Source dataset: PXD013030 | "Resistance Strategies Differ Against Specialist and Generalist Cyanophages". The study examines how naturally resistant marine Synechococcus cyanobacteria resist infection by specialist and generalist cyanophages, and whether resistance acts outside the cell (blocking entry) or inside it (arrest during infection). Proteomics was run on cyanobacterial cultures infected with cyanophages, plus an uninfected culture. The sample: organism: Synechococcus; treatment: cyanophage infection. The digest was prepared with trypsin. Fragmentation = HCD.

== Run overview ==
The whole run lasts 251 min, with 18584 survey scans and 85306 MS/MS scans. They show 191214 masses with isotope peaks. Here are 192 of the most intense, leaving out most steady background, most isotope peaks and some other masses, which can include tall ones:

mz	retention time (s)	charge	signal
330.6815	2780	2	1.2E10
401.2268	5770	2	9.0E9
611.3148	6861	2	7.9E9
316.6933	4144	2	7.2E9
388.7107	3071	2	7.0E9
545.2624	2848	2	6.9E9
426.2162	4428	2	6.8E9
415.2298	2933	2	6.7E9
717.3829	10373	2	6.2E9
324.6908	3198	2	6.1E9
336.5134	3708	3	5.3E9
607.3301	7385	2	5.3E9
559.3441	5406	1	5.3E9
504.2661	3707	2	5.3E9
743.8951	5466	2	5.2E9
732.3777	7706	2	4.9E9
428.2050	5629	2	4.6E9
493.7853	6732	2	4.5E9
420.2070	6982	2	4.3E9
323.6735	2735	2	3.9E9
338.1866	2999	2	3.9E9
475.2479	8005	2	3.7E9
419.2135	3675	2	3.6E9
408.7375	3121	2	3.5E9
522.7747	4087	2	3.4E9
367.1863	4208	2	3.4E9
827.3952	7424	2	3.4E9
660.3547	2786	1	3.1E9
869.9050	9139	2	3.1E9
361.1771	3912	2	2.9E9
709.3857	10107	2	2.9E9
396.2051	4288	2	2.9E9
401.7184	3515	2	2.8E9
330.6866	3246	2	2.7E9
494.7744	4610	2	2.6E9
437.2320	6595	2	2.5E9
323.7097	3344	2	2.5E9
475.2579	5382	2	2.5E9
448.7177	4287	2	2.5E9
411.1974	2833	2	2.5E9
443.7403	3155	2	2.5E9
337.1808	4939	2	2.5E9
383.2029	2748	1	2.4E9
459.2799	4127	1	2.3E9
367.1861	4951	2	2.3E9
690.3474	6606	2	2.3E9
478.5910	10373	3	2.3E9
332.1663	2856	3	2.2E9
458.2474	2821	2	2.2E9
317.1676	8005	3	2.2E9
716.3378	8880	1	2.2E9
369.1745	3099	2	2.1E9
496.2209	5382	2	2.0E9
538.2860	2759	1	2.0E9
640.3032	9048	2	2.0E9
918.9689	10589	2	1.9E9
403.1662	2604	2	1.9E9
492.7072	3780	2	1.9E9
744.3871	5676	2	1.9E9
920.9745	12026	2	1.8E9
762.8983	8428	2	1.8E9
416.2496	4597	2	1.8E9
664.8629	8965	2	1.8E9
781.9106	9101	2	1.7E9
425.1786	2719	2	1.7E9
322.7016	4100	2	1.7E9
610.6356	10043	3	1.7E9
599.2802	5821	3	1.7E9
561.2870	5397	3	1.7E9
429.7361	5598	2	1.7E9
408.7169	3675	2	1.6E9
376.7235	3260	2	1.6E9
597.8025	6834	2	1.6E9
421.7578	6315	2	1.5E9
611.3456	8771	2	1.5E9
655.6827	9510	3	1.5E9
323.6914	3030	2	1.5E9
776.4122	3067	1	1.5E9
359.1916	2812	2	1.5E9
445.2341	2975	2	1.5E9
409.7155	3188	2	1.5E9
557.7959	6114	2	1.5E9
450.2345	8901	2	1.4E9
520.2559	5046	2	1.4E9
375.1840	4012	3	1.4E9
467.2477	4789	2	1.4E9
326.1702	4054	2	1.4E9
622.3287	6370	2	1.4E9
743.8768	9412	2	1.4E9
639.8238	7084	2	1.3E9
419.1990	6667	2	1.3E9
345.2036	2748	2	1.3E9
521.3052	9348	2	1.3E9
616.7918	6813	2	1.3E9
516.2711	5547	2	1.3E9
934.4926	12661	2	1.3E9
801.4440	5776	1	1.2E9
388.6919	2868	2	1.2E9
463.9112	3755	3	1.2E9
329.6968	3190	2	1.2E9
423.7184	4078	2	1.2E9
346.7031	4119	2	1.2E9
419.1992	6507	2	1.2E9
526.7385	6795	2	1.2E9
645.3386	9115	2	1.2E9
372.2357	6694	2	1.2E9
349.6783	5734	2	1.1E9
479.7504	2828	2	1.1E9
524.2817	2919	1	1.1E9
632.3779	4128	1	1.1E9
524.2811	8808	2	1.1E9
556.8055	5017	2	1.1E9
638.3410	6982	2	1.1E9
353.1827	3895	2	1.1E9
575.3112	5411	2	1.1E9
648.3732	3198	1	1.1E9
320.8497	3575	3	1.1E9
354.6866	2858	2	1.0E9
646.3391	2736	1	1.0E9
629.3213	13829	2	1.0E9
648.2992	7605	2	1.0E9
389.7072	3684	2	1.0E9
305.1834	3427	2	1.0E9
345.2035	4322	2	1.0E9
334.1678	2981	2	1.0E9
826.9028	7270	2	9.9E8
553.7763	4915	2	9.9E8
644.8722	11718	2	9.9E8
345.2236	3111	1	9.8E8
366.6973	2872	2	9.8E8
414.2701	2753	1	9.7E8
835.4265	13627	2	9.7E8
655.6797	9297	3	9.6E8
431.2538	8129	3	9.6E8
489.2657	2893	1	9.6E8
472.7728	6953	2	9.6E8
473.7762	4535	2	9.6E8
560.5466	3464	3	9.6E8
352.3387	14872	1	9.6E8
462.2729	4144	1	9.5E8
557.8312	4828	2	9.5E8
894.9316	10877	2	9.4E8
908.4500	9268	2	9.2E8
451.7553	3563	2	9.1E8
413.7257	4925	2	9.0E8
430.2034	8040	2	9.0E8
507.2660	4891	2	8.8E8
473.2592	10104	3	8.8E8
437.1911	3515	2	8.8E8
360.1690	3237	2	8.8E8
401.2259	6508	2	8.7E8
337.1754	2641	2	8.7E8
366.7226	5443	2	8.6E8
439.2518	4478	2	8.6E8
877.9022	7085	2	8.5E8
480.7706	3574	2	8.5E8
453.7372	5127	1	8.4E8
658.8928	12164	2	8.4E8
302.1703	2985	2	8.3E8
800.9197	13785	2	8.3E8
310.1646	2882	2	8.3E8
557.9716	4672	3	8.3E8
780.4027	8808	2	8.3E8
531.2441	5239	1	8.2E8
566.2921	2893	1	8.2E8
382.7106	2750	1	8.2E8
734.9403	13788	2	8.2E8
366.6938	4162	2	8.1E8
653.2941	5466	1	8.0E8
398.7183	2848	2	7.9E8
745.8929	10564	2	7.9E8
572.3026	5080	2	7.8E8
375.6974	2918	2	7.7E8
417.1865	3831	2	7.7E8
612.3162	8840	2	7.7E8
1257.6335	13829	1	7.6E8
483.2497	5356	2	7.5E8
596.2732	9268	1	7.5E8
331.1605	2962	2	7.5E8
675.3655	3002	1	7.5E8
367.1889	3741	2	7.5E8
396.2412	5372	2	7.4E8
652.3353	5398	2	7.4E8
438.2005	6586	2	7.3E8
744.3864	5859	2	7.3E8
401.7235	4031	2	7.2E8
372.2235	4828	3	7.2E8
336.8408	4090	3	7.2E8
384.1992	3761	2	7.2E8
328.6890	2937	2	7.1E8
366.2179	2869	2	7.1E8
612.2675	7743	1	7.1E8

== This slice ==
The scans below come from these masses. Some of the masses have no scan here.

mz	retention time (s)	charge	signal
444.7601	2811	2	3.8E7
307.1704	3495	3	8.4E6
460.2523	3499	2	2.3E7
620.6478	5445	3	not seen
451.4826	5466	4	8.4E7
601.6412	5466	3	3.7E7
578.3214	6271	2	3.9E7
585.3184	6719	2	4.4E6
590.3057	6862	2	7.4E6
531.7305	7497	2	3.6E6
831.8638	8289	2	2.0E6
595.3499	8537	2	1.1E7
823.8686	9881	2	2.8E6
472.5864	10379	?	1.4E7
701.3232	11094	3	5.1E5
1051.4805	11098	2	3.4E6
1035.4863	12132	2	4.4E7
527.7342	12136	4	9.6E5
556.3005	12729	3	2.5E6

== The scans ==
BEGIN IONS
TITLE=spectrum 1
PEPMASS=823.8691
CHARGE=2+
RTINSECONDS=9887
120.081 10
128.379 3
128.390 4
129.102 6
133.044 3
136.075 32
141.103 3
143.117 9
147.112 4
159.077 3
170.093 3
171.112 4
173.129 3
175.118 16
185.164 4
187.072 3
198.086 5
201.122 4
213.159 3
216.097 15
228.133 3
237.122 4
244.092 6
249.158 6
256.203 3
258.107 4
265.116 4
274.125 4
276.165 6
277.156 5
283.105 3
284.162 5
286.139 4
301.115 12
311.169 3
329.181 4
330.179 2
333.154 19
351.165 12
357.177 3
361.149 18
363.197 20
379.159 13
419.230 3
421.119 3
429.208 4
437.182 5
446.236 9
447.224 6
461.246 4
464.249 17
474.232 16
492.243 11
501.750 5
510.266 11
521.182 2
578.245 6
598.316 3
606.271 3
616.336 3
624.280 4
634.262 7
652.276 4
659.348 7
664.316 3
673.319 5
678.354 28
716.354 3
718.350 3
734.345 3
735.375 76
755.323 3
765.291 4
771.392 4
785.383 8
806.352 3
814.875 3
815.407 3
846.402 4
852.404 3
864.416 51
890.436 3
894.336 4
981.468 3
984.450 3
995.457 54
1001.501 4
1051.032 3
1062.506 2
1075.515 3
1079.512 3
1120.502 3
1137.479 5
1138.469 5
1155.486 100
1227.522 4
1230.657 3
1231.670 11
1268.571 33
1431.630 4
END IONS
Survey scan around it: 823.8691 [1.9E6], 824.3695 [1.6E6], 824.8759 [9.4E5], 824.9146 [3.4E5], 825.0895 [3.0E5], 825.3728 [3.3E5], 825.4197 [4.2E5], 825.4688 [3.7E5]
Fragment ions:
175.118 → y1 +R
276.165 → y2 +T
363.197 → y3 +S
510.266 → y4 +F
678.354 → y6 +PA
735.375 → y7 +G
864.416 → y8 +E
995.457 → y9 +M
1155.486 → y10 +C(cam)
578.245 → y10 2+
1268.571 → y11 +L
1431.630 → y12 +Y
216.097 → b3 +GGT
379.159 → b4 +Y
492.243 → b5 +L
652.276 → b6 +C(cam)
718.350 → y7-NH3
846.402 → y8-H2O
1138.469 → y10-NH3
198.086 → b3-H2O
361.149 → b4-H2O
474.232 → b5-H2O
634.262 → b6-H2O
894.336 → b8-H2O
351.165 → a4
464.249 → a5
624.280 → a6
159.077 → internal GT
187.072 → internal EG
237.122 → internal TY-CO
249.158 → internal YL-CO
265.116 → internal TY
277.156 → internal YL
421.119 → internal C(cam)ME
437.182 → internal YLC(cam)
120.081 → imm(F)
133.044 → imm(C(cam))
136.075 → imm(Y)
Match: GGTYLC(cam)MEGPAFSTR
Probability correct: 99%

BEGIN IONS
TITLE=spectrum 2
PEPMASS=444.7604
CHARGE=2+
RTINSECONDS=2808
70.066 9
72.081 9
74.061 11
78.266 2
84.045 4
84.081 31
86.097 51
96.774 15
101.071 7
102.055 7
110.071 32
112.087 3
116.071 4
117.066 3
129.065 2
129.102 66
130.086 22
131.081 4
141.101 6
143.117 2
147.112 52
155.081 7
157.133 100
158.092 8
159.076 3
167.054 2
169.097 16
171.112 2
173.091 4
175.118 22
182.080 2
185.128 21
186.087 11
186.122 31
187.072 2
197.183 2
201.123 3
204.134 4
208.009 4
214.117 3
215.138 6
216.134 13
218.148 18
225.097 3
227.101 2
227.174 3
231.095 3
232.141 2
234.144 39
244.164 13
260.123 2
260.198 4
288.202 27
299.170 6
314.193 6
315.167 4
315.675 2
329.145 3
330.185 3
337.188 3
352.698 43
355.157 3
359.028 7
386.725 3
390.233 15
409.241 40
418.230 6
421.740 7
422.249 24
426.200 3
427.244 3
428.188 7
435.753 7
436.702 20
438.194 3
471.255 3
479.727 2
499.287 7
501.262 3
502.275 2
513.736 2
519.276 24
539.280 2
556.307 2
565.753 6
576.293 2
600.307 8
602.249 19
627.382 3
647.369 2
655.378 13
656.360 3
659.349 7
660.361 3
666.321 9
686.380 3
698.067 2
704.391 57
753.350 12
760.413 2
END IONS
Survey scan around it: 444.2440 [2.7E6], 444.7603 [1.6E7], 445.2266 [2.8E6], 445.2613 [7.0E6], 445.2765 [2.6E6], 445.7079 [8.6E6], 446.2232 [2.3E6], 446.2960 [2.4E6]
Fragment ions:
147.112 → y1 +K
234.144 → y2 +S
390.233 → y4 +GV
519.276 → y5 +E
704.391 → y6 +K(cam)
352.698 → y6 2+
409.241 → y7 2+ +I
185.128 → b2 +AI
499.287 → b4 +K(cam)E
556.307 → b5 +G
655.378 → b6 +V
129.102 → y1-H2O
130.086 → y1-NH3
216.134 → y2-H2O
501.262 → y5-H2O
686.380 → y6-H2O
539.280 → b5-NH3
157.133 → a2
627.382 → a6
435.753 → p-H2O 2+
159.076 → internal EG-CO
187.072 → internal EG
315.167 → internal K(cam)E
471.255 → internal K(cam)EGV
72.081 → imm(V)
84.045 → imm(E-H2O)
84.081 → imm(K-NH3)
86.097 → imm(L/I)
102.055 → imm(E)
Match: AIK(cam)EGVSK
Probability correct: 75%
Other candidates: something else (25%)

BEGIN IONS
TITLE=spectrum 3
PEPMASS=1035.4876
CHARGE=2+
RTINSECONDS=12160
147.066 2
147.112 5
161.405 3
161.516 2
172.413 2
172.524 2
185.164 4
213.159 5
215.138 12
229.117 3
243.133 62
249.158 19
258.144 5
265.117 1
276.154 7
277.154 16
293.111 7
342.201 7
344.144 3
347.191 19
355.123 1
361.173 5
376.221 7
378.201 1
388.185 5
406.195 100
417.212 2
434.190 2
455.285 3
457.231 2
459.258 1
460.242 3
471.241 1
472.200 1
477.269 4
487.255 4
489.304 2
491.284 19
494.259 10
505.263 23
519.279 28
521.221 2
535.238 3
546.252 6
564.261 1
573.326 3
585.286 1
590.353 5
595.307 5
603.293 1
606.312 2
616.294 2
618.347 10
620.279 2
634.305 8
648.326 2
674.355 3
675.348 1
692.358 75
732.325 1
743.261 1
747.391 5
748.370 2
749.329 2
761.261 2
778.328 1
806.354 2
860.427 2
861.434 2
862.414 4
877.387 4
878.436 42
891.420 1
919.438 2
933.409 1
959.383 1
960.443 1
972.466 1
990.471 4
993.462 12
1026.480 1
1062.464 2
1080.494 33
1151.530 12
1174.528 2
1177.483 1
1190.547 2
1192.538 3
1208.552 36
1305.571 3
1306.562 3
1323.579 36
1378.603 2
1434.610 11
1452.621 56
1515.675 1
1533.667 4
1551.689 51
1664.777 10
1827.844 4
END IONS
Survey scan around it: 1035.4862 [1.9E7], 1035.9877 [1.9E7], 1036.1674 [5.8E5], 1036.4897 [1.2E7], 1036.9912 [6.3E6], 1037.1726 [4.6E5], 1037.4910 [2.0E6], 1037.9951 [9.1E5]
Fragment ions:
147.112 → y1 +K
276.154 → y2 +E
347.191 → y3 +A
494.259 → y4 +F
595.307 → y5 +T
692.358 → y6 +P
878.436 → y7 +W
993.462 → y8 +D
1080.494 → y9 +S
1151.530 → y10 +A
1208.552 → y11 +G
1323.579 → y12 +D
1452.621 → y13 +E
1551.689 → y14 +V
1664.777 → y15 +I
1827.844 → y16 +Y
243.133 → b2 +IE
406.195 → b3 +Y
519.279 → b4 +I
618.347 → b5 +V
747.391 → b6 +E
862.414 → b7 +D
919.438 → b8 +G
990.471 → b9 +A
1192.538 → b11 +SD
1378.603 → b12 +W
258.144 → y2-H2O
860.427 → y7-H2O
1190.547 → y11-H2O
1305.571 → y12-H2O
1306.562 → y12-NH3
1434.610 → y13-H2O
1533.667 → y14-H2O
388.185 → b3-H2O
972.466 → b9-H2O
1174.528 → b11-H2O
215.138 → a2
378.201 → a3
491.284 → a4
590.353 → a5
1026.480 → p-H2O 2+
185.164 → internal IV-CO
213.159 → internal IV
229.117 → internal VE
249.158 → internal YI-CO
265.117 → internal EY-CO
277.154 → internal YI
293.111 → internal EY
342.201 → internal IVE
344.144 → internal VED
376.221 → internal YIV
417.212 → internal PTFA
457.231 → internal IVED
505.263 → internal EYIV
546.252 → internal PTFAE
Match: IEYIVEDGASDWPTFAEK
Probability correct: 99%

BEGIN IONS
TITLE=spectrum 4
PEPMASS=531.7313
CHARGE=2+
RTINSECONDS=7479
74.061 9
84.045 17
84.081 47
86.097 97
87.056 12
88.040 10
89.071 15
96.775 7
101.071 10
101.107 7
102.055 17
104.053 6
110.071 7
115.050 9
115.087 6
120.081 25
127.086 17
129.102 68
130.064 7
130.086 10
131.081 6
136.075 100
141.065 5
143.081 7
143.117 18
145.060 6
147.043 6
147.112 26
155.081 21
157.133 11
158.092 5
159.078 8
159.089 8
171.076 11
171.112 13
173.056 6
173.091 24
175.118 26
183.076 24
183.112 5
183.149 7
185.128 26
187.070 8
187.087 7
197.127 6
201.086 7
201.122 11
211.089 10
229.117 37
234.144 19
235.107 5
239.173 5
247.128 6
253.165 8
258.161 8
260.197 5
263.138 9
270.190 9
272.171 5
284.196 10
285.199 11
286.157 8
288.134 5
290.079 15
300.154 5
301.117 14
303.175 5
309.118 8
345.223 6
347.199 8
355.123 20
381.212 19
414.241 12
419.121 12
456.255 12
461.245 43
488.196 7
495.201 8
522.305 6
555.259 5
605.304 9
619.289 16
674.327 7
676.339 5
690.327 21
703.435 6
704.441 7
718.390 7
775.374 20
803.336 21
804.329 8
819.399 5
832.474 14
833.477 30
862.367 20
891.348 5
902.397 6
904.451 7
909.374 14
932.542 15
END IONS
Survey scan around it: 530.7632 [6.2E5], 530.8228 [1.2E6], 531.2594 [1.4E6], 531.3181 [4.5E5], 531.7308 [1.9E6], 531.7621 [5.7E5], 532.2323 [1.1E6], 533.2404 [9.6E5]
Fragment ions: -
Match: no confident match

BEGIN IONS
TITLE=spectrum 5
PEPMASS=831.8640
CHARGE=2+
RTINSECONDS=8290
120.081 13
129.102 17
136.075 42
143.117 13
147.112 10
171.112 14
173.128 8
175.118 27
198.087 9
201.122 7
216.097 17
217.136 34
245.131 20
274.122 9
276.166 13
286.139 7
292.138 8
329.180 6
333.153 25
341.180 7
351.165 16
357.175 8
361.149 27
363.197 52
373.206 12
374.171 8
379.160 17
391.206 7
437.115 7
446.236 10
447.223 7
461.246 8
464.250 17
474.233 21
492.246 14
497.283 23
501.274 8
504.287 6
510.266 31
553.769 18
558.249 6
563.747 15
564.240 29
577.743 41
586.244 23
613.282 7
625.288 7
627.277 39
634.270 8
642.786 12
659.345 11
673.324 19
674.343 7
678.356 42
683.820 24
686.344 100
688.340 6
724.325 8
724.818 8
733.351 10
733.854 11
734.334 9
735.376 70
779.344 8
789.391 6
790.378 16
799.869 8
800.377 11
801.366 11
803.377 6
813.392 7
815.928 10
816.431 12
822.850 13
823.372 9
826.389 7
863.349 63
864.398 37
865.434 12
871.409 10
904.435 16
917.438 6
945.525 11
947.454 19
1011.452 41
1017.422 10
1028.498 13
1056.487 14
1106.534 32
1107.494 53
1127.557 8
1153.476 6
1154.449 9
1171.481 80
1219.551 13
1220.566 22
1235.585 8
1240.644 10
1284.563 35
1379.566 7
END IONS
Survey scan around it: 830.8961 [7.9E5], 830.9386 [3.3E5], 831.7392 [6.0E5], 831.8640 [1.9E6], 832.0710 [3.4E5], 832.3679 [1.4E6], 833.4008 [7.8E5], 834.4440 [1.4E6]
Against scan 1, the neutral mass is about 15.99 Da heavier. The peaks in common include scan 1's b4, b5, y1, y2, y3, y4, y6 and y7. Shifted by that mass, divided by the ion's charge: scan 1's y9 to 1011.452, y10 to 1171.481, y10 2+ to 586.244, y11 to 1284.563.
Fragment ions:
175.118 → y1 +R
276.166 → y2 +T
363.197 → y3 +S
510.266 → y4 +F
678.356 → y6 +PA
735.376 → y7 +G
1011.452 → y9 +M(ox)E
1171.481 → y10 +C(cam)
586.244 → y10 2+
1284.563 → y11 +L
642.786 → y11 2+
724.325 → y12 2+ +Y
216.097 → b3 +GGT
379.160 → b4 +Y
492.246 → b5 +L
947.454 → y9-CH4SO
1154.449 → y10-NH3
1220.566 → y11-CH4SO
198.087 → b3-H2O
361.149 → b4-H2O
474.233 → b5-H2O
634.270 → b6-H2O
351.165 → a4
464.250 → a5
799.869 → p-CH4SO 2+
822.850 → p-H2O 2+
437.115 → internal C(cam)M(ox)E
120.081 → imm(F)
136.075 → imm(Y)
800.377 → p-CH4SO 2+ M+1
Match: GGTYLC(cam)M(ox)EGPAFSTR
Probability correct: 99%

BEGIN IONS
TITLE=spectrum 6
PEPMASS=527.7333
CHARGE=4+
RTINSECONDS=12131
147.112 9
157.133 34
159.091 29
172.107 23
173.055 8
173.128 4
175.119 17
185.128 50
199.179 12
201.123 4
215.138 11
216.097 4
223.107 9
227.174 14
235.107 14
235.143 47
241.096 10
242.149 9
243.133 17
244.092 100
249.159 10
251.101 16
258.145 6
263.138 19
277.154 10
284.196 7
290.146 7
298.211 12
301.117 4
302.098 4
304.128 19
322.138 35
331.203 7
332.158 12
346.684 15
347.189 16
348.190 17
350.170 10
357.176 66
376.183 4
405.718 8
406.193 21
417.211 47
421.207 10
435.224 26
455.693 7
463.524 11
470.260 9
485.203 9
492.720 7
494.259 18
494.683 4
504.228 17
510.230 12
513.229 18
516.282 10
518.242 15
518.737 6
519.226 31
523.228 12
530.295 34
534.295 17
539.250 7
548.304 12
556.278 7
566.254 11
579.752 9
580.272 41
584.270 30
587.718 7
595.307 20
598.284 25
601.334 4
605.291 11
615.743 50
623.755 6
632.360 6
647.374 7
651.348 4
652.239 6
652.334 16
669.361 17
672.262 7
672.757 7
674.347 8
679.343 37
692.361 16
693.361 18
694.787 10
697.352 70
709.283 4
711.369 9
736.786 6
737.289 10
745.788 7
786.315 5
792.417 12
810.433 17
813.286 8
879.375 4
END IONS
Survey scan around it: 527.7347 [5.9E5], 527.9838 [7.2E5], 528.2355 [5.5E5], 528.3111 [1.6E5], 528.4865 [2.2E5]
Compared with scan 3, the neutral mass is about 37.94 Da heavier. Recurring here: scan 3's b2, b3, y1, y3, y4, y5 and y6.
Fragment ions:
147.112 → y1 +K
347.189 → y3 +AE
494.259 → y4 +F
595.307 → y5 +T
692.361 → y6 +P
346.684 → y6 2+
623.755 → y11 2+
745.788 → y13 2+ +ED
243.133 → b2 +IE
406.193 → b3 +Y
258.145 → y2-H2O
674.347 → y6-H2O
672.262 → y12-H2O 2+
672.757 → y12-NH3 2+
736.786 → y13-H2O 2+
786.315 → y14-H2O 2+
215.138 → a2
523.228 → p-H2O 4+
159.091 → imm(W)
737.289 → y13-H2O 2+ M+1
Match: IEYIVEDGASDWPTFAEK, carrying a calcium ion in place of two protons (+37.947 Da) at an undetermined site
Probability correct: 75%
Other candidates: something else (25%)

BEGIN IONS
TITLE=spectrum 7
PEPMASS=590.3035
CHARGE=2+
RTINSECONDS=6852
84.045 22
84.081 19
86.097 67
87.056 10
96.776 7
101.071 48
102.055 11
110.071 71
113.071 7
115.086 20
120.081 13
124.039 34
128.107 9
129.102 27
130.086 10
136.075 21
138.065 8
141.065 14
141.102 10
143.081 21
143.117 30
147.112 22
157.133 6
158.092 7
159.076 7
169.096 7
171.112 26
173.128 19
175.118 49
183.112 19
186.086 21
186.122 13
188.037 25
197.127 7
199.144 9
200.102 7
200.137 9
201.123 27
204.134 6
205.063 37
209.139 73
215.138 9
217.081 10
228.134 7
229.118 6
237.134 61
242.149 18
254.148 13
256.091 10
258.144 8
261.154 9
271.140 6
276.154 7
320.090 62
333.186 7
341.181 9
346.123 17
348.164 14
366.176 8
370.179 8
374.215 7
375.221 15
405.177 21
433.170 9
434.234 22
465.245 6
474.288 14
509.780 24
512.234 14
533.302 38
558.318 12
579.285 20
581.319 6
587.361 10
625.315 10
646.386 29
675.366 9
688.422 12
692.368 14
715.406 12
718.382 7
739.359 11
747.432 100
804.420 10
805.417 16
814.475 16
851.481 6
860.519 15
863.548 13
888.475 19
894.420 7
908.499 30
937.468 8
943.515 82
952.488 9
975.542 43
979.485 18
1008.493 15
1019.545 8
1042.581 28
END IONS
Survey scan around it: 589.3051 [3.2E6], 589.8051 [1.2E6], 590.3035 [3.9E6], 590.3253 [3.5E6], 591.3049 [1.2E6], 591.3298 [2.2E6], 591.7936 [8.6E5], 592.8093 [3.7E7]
Fragment ions:
175.118 → y1 +R
333.186 → y3 +SA
434.234 → y4 +T
533.302 → y5 +V
646.386 → y6 +I
747.432 → y7 +T
860.519 → y8 +I
975.542 → y9 +D
205.063 → b2 +GM(ox)
320.090 → b3 +D
433.170 → b4 +I
158.092 → y1-NH3
141.065 → b2-CH4SO
256.091 → b3-CH4SO
405.177 → a4
86.097 → imm(L/I)
Match: GM(ox)DITIVTSAR
Probability correct: 99%

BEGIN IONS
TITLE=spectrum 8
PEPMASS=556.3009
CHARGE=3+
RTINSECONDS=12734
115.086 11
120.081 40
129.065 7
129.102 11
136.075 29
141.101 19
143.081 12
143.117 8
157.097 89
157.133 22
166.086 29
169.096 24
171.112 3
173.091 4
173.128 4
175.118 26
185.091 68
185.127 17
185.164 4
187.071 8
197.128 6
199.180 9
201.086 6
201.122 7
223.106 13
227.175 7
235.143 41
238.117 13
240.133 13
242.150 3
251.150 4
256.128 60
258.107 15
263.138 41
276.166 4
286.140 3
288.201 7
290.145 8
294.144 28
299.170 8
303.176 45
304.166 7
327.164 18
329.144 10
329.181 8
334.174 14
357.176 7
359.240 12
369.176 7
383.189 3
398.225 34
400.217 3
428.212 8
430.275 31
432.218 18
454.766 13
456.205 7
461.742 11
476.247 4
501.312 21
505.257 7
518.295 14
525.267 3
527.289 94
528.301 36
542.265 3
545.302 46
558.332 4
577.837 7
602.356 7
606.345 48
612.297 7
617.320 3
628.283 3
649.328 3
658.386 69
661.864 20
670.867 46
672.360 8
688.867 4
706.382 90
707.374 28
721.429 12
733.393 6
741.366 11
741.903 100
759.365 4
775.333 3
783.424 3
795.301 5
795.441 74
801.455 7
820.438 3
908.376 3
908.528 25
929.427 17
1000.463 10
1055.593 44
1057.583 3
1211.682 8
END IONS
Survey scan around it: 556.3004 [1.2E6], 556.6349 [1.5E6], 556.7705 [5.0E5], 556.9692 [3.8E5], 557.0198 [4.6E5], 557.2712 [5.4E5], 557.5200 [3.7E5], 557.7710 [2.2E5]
Fragment ions:
175.118 → y1 +R
303.176 → y2 +Q
432.218 → y3 +E
545.302 → y4 +I
658.386 → y5 +L
795.441 → y6 +H
398.225 → y6 2+
908.528 → y7 +L
454.766 → y7 2+
1055.593 → y8 +F
528.301 → y8 2+
577.837 → y9 2+ +V
1211.682 → y10 +G
606.345 → y10 2+
670.867 → y11 2+ +E
706.382 → y12 2+ +A
741.903 → y13 2+ +A
185.091 → b2 +SP
256.128 → b3 +A
327.164 → b4 +A
456.205 → b5 +E
612.297 → b7 +GV
759.365 → b8 +F
505.257 → b10 2+ +LH
527.289 → y4-H2O
661.864 → y11-H2O 2+
733.393 → y13-NH3 2+
238.117 → b3-H2O
157.097 → a2
299.170 → a4
428.212 → a5
115.086 → internal AA-CO
141.101 → internal PA-CO
143.081 → internal AA
169.096 → internal PA
173.091 → internal AE-CO
187.071 → internal EG
199.180 → internal LI-CO
201.086 → internal AE
227.175 → internal LI
240.133 → internal PAA
251.150 → internal LH
258.107 → internal EQ
286.140 → internal EGV
304.166 → internal GVF
329.144 → internal AAEG
357.176 → internal AEGV
369.176 → internal PAAE
525.267 → internal PAAEGV
120.081 → imm(F)
Match: SPAAEGVFLHLIEQR
Probability correct: 99%

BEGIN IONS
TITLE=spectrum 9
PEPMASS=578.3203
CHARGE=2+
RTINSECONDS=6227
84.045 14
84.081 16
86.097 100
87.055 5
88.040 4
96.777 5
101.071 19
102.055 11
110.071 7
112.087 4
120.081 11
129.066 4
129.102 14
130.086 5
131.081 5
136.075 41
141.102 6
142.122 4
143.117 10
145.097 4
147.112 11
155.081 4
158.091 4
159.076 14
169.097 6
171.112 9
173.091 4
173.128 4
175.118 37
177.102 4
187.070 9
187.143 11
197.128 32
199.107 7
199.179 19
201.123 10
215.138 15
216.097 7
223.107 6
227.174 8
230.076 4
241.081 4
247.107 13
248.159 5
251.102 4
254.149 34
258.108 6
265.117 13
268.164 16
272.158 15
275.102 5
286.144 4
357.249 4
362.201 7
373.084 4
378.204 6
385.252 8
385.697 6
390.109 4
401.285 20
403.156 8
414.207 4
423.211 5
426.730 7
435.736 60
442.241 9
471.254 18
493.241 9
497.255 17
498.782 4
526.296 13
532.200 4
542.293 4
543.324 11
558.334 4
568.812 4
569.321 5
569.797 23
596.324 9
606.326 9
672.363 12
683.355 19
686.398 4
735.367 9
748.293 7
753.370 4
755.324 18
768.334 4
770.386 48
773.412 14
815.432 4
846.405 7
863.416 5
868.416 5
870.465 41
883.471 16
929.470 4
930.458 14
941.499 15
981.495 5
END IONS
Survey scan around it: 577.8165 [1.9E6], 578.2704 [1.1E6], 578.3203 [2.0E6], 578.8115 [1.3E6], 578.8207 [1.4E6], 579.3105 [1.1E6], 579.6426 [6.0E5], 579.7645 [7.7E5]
Fragment ions:
175.118 → y1 +R
497.255 → y4 +GQH
596.324 → y5 +V
683.355 → y6 +S
770.386 → y7 +S
385.697 → y7 2+
883.471 → y8 +L
442.241 → y8 2+
498.782 → y9 2+ +L
542.293 → y10 2+ +S
159.076 → b2 +AS
272.158 → b3 +L
158.091 → y1-NH3
423.211 → y3-NH3
254.149 → b3-H2O
131.081 → a2
568.812 → p-H2O 2+
84.045 → imm(Q-NH3)
86.097 → imm(L/I)
101.071 → imm(Q)
110.071 → imm(H)
112.087 → imm(R-NH3)
Match: ASLLSSVGQHR via the M+1 peak
Probability correct: 99%

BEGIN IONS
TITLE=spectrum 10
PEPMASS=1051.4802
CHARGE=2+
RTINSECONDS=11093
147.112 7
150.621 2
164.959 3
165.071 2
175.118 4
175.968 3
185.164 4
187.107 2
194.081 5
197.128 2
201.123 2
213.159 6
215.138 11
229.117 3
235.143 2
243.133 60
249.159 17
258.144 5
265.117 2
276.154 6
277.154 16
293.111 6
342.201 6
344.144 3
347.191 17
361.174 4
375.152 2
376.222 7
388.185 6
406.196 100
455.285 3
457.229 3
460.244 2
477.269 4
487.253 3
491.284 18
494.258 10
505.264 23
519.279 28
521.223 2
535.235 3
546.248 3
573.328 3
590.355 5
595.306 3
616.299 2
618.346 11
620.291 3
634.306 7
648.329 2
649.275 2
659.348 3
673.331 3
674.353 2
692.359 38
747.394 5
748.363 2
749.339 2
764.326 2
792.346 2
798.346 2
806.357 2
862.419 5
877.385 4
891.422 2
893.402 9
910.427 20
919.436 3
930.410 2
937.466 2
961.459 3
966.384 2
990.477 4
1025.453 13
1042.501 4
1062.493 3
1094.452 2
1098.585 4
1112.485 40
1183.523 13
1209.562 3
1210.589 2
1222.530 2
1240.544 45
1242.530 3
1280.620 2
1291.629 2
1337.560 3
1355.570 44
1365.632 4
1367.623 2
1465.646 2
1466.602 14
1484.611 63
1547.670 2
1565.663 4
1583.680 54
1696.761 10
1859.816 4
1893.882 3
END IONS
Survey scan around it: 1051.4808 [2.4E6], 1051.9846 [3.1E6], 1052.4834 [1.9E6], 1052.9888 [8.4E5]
Relative to scan 3, this peptide measures about 31.99 Da heavier. The peaks in common include that scan's b8, b9, y1, y2, y3, y4, y5 and y6. Shifted by that mass: scan 3's y7 to 910.427, y8 to 1025.453, y9 to 1112.485, y10 to 1183.523, y11 to 1240.544.
Fragment ions:
147.112 → y1 +K
276.154 → y2 +E
347.191 → y3 +A
494.258 → y4 +F
595.306 → y5 +T
692.359 → y6 +P
910.427 → y7 +W(diox)
1025.453 → y8 +D
1112.485 → y9 +S
1183.523 → y10 +A
1240.544 → y11 +G
1355.570 → y12 +D
1484.611 → y13 +E
1583.680 → y14 +V
792.346 → y14 2+
1696.761 → y15 +I
1859.816 → y16 +Y
930.410 → y16 2+
243.133 → b2 +IE
406.196 → b3 +Y
519.279 → b4 +I
618.346 → b5 +V
747.394 → b6 +E
862.419 → b7 +D
919.436 → b8 +G
990.477 → b9 +A
258.144 → y2-H2O
674.353 → y6-H2O
893.402 → y7-NH3
1222.530 → y11-H2O
1337.560 → y12-H2O
1466.602 → y13-H2O
1565.663 → y14-H2O
388.185 → b3-H2O
215.138 → a2
491.284 → a4
590.355 → a5
185.164 → internal IV-CO
201.123 → internal VE-CO
213.159 → internal IV
229.117 → internal VE
249.159 → internal YI-CO
265.117 → internal EY-CO
277.154 → internal YI
293.111 → internal EY
342.201 → internal IVE
344.144 → internal VED
376.222 → internal YIV
457.229 → internal IVED
505.264 → internal EYIV
Match: IEYIVEDGASDW(diox)PTFAEK
Probability correct: 90%

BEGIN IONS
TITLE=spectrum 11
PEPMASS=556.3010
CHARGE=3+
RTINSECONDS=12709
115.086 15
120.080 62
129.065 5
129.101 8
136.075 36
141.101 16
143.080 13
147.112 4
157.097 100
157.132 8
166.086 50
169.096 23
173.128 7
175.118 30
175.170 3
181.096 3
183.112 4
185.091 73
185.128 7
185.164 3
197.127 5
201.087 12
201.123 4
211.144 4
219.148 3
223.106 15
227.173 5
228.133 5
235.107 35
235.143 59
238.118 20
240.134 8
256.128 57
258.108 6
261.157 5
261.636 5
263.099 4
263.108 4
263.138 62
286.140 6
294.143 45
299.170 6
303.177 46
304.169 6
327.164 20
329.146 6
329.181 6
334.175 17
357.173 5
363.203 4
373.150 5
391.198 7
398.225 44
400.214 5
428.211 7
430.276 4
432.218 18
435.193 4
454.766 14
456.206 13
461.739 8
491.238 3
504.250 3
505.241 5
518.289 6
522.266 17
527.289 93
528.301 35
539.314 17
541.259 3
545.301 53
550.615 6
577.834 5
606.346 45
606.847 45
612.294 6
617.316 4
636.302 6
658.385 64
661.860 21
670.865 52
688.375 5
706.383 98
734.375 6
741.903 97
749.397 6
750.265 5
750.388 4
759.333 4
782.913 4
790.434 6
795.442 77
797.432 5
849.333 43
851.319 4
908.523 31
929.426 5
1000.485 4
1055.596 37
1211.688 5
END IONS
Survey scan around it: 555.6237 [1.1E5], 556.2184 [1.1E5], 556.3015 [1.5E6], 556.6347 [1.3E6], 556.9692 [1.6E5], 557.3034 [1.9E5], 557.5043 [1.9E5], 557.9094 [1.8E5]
Same precursor as scan 8 and at about the same time. Recurring here: scan 8's y8, y8 2+, y9 2+, y10, y10 2+, y11 2+, y12 2+ and y13 2+.
Fragment ions:
175.118 → y1 +R
303.177 → y2 +Q
432.218 → y3 +E
545.301 → y4 +I
658.385 → y5 +L
795.442 → y6 +H
398.225 → y6 2+
908.523 → y7 +L
454.766 → y7 2+
1055.596 → y8 +F
528.301 → y8 2+
577.834 → y9 2+ +V
1211.688 → y10 +G
606.346 → y10 2+
670.865 → y11 2+ +E
706.383 → y12 2+ +A
741.903 → y13 2+ +A
790.434 → y14 2+ +P
185.091 → b2 +SP
256.128 → b3 +A
327.164 → b4 +A
456.206 → b5 +E
612.294 → b7 +GV
527.289 → y4-H2O
661.860 → y11-H2O 2+
238.118 → b3-H2O
157.097 → a2
228.133 → a3
299.170 → a4
428.211 → a5
115.086 → internal AA-CO
141.101 → internal PA-CO
143.080 → internal AA
169.096 → internal PA
201.087 → internal AE
227.173 → internal LI
240.134 → internal PAA
258.108 → internal EQ
261.157 → internal FL
286.140 → internal EGV
329.146 → internal AAEG
357.173 → internal AEGV
120.080 → imm(F)
606.847 → y10 2+ M+1
Match: SPAAEGVFLHLIEQR
Probability correct: 99%

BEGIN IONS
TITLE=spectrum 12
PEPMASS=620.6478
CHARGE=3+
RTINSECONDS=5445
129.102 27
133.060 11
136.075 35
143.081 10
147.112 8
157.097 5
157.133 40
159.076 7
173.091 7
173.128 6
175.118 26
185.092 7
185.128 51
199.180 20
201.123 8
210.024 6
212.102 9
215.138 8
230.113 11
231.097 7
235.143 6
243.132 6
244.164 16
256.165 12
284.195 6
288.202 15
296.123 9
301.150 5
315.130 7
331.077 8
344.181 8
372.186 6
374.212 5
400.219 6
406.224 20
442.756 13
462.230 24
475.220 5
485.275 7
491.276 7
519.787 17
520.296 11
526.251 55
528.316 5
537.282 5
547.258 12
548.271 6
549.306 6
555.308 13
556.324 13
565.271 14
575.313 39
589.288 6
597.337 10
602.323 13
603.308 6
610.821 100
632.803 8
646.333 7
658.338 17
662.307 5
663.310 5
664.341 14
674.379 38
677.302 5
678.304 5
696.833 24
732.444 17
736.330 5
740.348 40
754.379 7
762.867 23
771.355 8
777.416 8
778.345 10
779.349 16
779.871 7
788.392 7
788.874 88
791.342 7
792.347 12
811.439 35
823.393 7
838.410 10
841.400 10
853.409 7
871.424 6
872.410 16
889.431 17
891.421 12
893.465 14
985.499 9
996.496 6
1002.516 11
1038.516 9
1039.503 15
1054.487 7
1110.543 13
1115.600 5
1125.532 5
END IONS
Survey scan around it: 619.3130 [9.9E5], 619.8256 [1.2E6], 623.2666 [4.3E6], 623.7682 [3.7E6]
Fragment ions:
175.118 → y1 +R
288.202 → y2 +L
754.379 → y6
589.288 → y10 2+
632.803 → y11 2+ +S
696.833 → y13 2+ +GA
740.348 → y14 2+ +S
788.874 → y15 2+ +P
526.251 → y15 3+
838.410 → y16 2+ +V
185.128 → b2 +AI
284.195 → b3 +V
400.219 → y3-NH3
537.282 → y4-NH3
779.871 → y15-H2O 2+
157.133 → a2
212.102 → internal TGA-H2O
230.113 → internal TGA
Match: AIVPSGASTGAH(cam)EAHELR
Probability correct: 65%
Other candidates: something else (35%)

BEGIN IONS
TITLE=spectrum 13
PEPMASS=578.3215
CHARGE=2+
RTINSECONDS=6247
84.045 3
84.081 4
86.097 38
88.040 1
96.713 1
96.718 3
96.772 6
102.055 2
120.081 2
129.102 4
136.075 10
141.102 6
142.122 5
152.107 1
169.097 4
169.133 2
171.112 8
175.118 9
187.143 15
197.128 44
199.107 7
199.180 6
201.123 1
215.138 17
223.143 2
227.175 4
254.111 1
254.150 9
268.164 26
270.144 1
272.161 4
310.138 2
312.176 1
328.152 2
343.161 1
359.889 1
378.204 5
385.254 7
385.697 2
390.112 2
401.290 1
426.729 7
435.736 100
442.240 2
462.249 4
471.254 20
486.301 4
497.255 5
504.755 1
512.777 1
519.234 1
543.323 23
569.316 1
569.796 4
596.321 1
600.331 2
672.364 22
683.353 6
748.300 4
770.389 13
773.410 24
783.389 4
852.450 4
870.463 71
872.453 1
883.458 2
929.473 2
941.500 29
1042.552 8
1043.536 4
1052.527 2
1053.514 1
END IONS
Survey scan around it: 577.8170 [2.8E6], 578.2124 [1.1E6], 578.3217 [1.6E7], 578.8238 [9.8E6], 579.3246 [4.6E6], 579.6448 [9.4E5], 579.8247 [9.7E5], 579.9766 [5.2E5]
Fragment ions:
175.118 → y1 +R
312.176 → y2 +H
497.255 → y4 +GQ
596.321 → y5 +V
683.353 → y6 +S
770.389 → y7 +S
385.697 → y7 2+
883.458 → y8 +L
442.240 → y8 2+
272.161 → b3 +ASL
254.150 → b3-H2O
84.045 → imm(Q-NH3)
86.097 → imm(L/I)
Match: ASLLSSVGQHR via the M+1 peak
Probability correct: 80%
Other candidates: something else (20%)

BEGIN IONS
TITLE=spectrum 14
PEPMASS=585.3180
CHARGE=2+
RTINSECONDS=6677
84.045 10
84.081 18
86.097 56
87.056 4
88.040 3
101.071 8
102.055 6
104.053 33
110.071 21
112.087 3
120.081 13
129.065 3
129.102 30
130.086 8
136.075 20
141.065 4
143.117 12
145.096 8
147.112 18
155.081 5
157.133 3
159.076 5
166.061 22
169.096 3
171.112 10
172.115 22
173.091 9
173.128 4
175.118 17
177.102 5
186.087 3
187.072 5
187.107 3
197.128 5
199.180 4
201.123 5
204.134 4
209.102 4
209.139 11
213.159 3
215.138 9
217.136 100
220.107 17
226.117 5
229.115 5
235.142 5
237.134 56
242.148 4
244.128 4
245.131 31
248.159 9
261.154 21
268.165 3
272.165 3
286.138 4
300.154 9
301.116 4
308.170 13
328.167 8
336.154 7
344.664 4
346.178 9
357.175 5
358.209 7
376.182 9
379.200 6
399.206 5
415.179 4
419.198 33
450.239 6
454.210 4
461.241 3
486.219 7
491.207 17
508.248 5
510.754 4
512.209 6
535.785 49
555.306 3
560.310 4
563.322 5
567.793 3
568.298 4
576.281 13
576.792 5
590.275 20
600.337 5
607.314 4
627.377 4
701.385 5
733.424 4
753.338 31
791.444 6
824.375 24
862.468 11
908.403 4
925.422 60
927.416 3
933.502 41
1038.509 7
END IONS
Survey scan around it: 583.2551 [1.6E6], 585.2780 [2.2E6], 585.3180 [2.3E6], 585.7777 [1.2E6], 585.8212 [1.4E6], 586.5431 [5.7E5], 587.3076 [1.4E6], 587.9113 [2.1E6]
Fragment ions: -
Match: no reliable match

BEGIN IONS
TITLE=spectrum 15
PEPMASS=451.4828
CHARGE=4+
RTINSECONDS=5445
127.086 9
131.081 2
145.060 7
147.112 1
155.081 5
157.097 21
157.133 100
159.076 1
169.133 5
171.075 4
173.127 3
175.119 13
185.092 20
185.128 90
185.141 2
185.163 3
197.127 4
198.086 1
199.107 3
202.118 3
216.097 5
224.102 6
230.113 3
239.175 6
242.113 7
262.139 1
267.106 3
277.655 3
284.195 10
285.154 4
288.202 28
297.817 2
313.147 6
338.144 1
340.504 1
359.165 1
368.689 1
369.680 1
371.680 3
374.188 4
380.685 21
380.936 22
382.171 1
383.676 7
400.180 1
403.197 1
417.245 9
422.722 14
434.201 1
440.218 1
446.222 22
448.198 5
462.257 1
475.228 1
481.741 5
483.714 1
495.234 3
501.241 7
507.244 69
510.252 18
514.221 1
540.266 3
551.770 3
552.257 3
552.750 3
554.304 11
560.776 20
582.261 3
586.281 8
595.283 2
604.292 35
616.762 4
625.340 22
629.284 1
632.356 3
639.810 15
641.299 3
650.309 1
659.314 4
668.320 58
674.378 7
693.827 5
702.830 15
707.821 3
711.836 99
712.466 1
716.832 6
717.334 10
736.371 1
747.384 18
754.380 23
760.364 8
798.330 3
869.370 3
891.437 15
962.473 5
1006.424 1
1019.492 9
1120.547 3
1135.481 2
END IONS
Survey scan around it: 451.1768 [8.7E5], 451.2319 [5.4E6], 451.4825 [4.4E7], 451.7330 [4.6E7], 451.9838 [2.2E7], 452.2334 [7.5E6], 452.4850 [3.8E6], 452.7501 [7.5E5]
Fragment ions:
175.119 → y1 +R
288.202 → y2 +L
417.245 → y3 +E
554.304 → y4 +H
277.655 → y4 2+
625.340 → y5 +A
754.380 → y6 +E
891.437 → y7 +H
446.222 → y7 2+
297.817 → y7 3+
962.473 → y8 +A
481.741 → y8 2+
1019.492 → y9 +G
510.252 → y9 2+
340.504 → y9 3+
1120.547 → y10 +T
560.776 → y10 2+
374.188 → y10 3+
604.292 → y11 2+ +S
403.197 → y11 3+
639.810 → y12 2+ +A
668.320 → y13 2+ +G
711.836 → y14 2+ +S
760.364 → y15 2+ +P
507.244 → y15 3+
380.685 → y15 4+
540.266 → y16 3+ +V
185.128 → b2 +AI
284.195 → b3 +V
736.371 → y6-H2O
368.689 → y6-H2O 2+
551.770 → y10-H2O 2+
552.257 → y10-NH3 2+
595.283 → y11-H2O 2+
659.314 → y13-H2O 2+
702.830 → y14-H2O 2+
157.133 → a2
131.081 → internal AS-CO
145.060 → internal SG
157.097 → internal PS-CO
159.076 → internal AS
169.133 → internal VP-CO
185.092 → internal PS
197.127 → internal VP
198.086 → internal SGA-H2O
216.097 → internal SGA
224.102 → internal PSG-H2O
230.113 → internal TGA
242.113 → internal PSG
267.106 → internal HE
313.147 → internal PSGA
338.144 → internal AHE
400.180 → internal PSGAS
380.936 → y15 4+ M+1
Match: AIVPSGASTGAHEAHELR
Probability correct: 99%

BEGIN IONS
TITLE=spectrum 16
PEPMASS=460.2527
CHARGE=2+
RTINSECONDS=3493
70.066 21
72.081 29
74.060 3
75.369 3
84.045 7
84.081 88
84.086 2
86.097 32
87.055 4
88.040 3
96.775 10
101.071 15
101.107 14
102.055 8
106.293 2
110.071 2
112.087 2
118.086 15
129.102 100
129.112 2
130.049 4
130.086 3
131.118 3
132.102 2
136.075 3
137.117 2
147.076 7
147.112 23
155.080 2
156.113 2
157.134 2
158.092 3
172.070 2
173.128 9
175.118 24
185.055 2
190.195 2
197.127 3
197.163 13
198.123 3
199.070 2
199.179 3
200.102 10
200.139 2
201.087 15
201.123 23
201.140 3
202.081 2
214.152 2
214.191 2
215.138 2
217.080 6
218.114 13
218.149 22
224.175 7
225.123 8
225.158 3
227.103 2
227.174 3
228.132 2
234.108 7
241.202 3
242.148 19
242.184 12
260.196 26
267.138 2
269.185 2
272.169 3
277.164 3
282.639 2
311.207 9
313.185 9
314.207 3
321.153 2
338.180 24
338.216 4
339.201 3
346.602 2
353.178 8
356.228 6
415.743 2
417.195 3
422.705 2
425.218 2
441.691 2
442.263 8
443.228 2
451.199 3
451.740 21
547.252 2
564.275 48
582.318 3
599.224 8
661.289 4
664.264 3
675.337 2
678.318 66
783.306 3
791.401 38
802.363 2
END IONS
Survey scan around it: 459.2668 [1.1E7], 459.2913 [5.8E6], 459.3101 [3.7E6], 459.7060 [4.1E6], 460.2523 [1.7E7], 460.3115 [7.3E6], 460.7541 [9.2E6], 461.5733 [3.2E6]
Fragment ions:
175.118 → y1 +R
338.180 → y2 +Y
564.275 → y4 +PE
282.639 → y4 2+
678.318 → y5 +N
791.401 → y6 +L
242.184 → b2 +KL
356.228 → b3 +N
582.318 → b5 +PE
158.092 → y1-NH3
321.153 → y2-NH3
547.252 → y4-NH3
661.289 → y5-NH3
224.175 → b2-H2O
225.158 → b2-NH3
338.216 → b3-H2O
339.201 → b3-NH3
101.107 → a1
214.191 → a2
451.740 → p-NH3 2+
70.066 → imm(P)
84.045 → imm(E-H2O)
84.081 → imm(K-NH3)
86.097 → imm(L/I)
87.055 → imm(N)
102.055 → imm(E)
112.087 → imm(R-NH3)
129.112 → imm(R)
136.075 → imm(Y)
Match: KLNPEYR
Probability correct: 99%

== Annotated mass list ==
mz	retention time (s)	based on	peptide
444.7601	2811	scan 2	AIK(cam)EGVSK (uncertain)
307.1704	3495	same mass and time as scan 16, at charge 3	KLNPEYR
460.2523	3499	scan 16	KLNPEYR
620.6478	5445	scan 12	AIVPSGASTGAH(cam)EAHELR (uncertain)
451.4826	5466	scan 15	AIVPSGASTGAHEAHELR
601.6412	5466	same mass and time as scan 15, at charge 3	AIVPSGASTGAHEAHELR
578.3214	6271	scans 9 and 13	ASLLSSVGQHR via the M+1 peak
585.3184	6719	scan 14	not assigned
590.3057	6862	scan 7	GM(ox)DITIVTSAR
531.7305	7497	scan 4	not assigned
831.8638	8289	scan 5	GGTYLC(cam)M(ox)EGPAFSTR
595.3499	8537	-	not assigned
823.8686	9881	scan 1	GGTYLC(cam)MEGPAFSTR
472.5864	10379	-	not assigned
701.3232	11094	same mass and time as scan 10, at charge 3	IEYIVEDGASDW(diox)PTFAEK
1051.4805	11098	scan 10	IEYIVEDGASDW(diox)PTFAEK
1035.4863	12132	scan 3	IEYIVEDGASDWPTFAEK
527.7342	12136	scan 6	IEYIVEDGASDWPTFAEK with a calcium ion in place of two protons (+37.947 Da) (unlocalised) (uncertain)
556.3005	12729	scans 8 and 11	SPAAEGVFLHLIEQR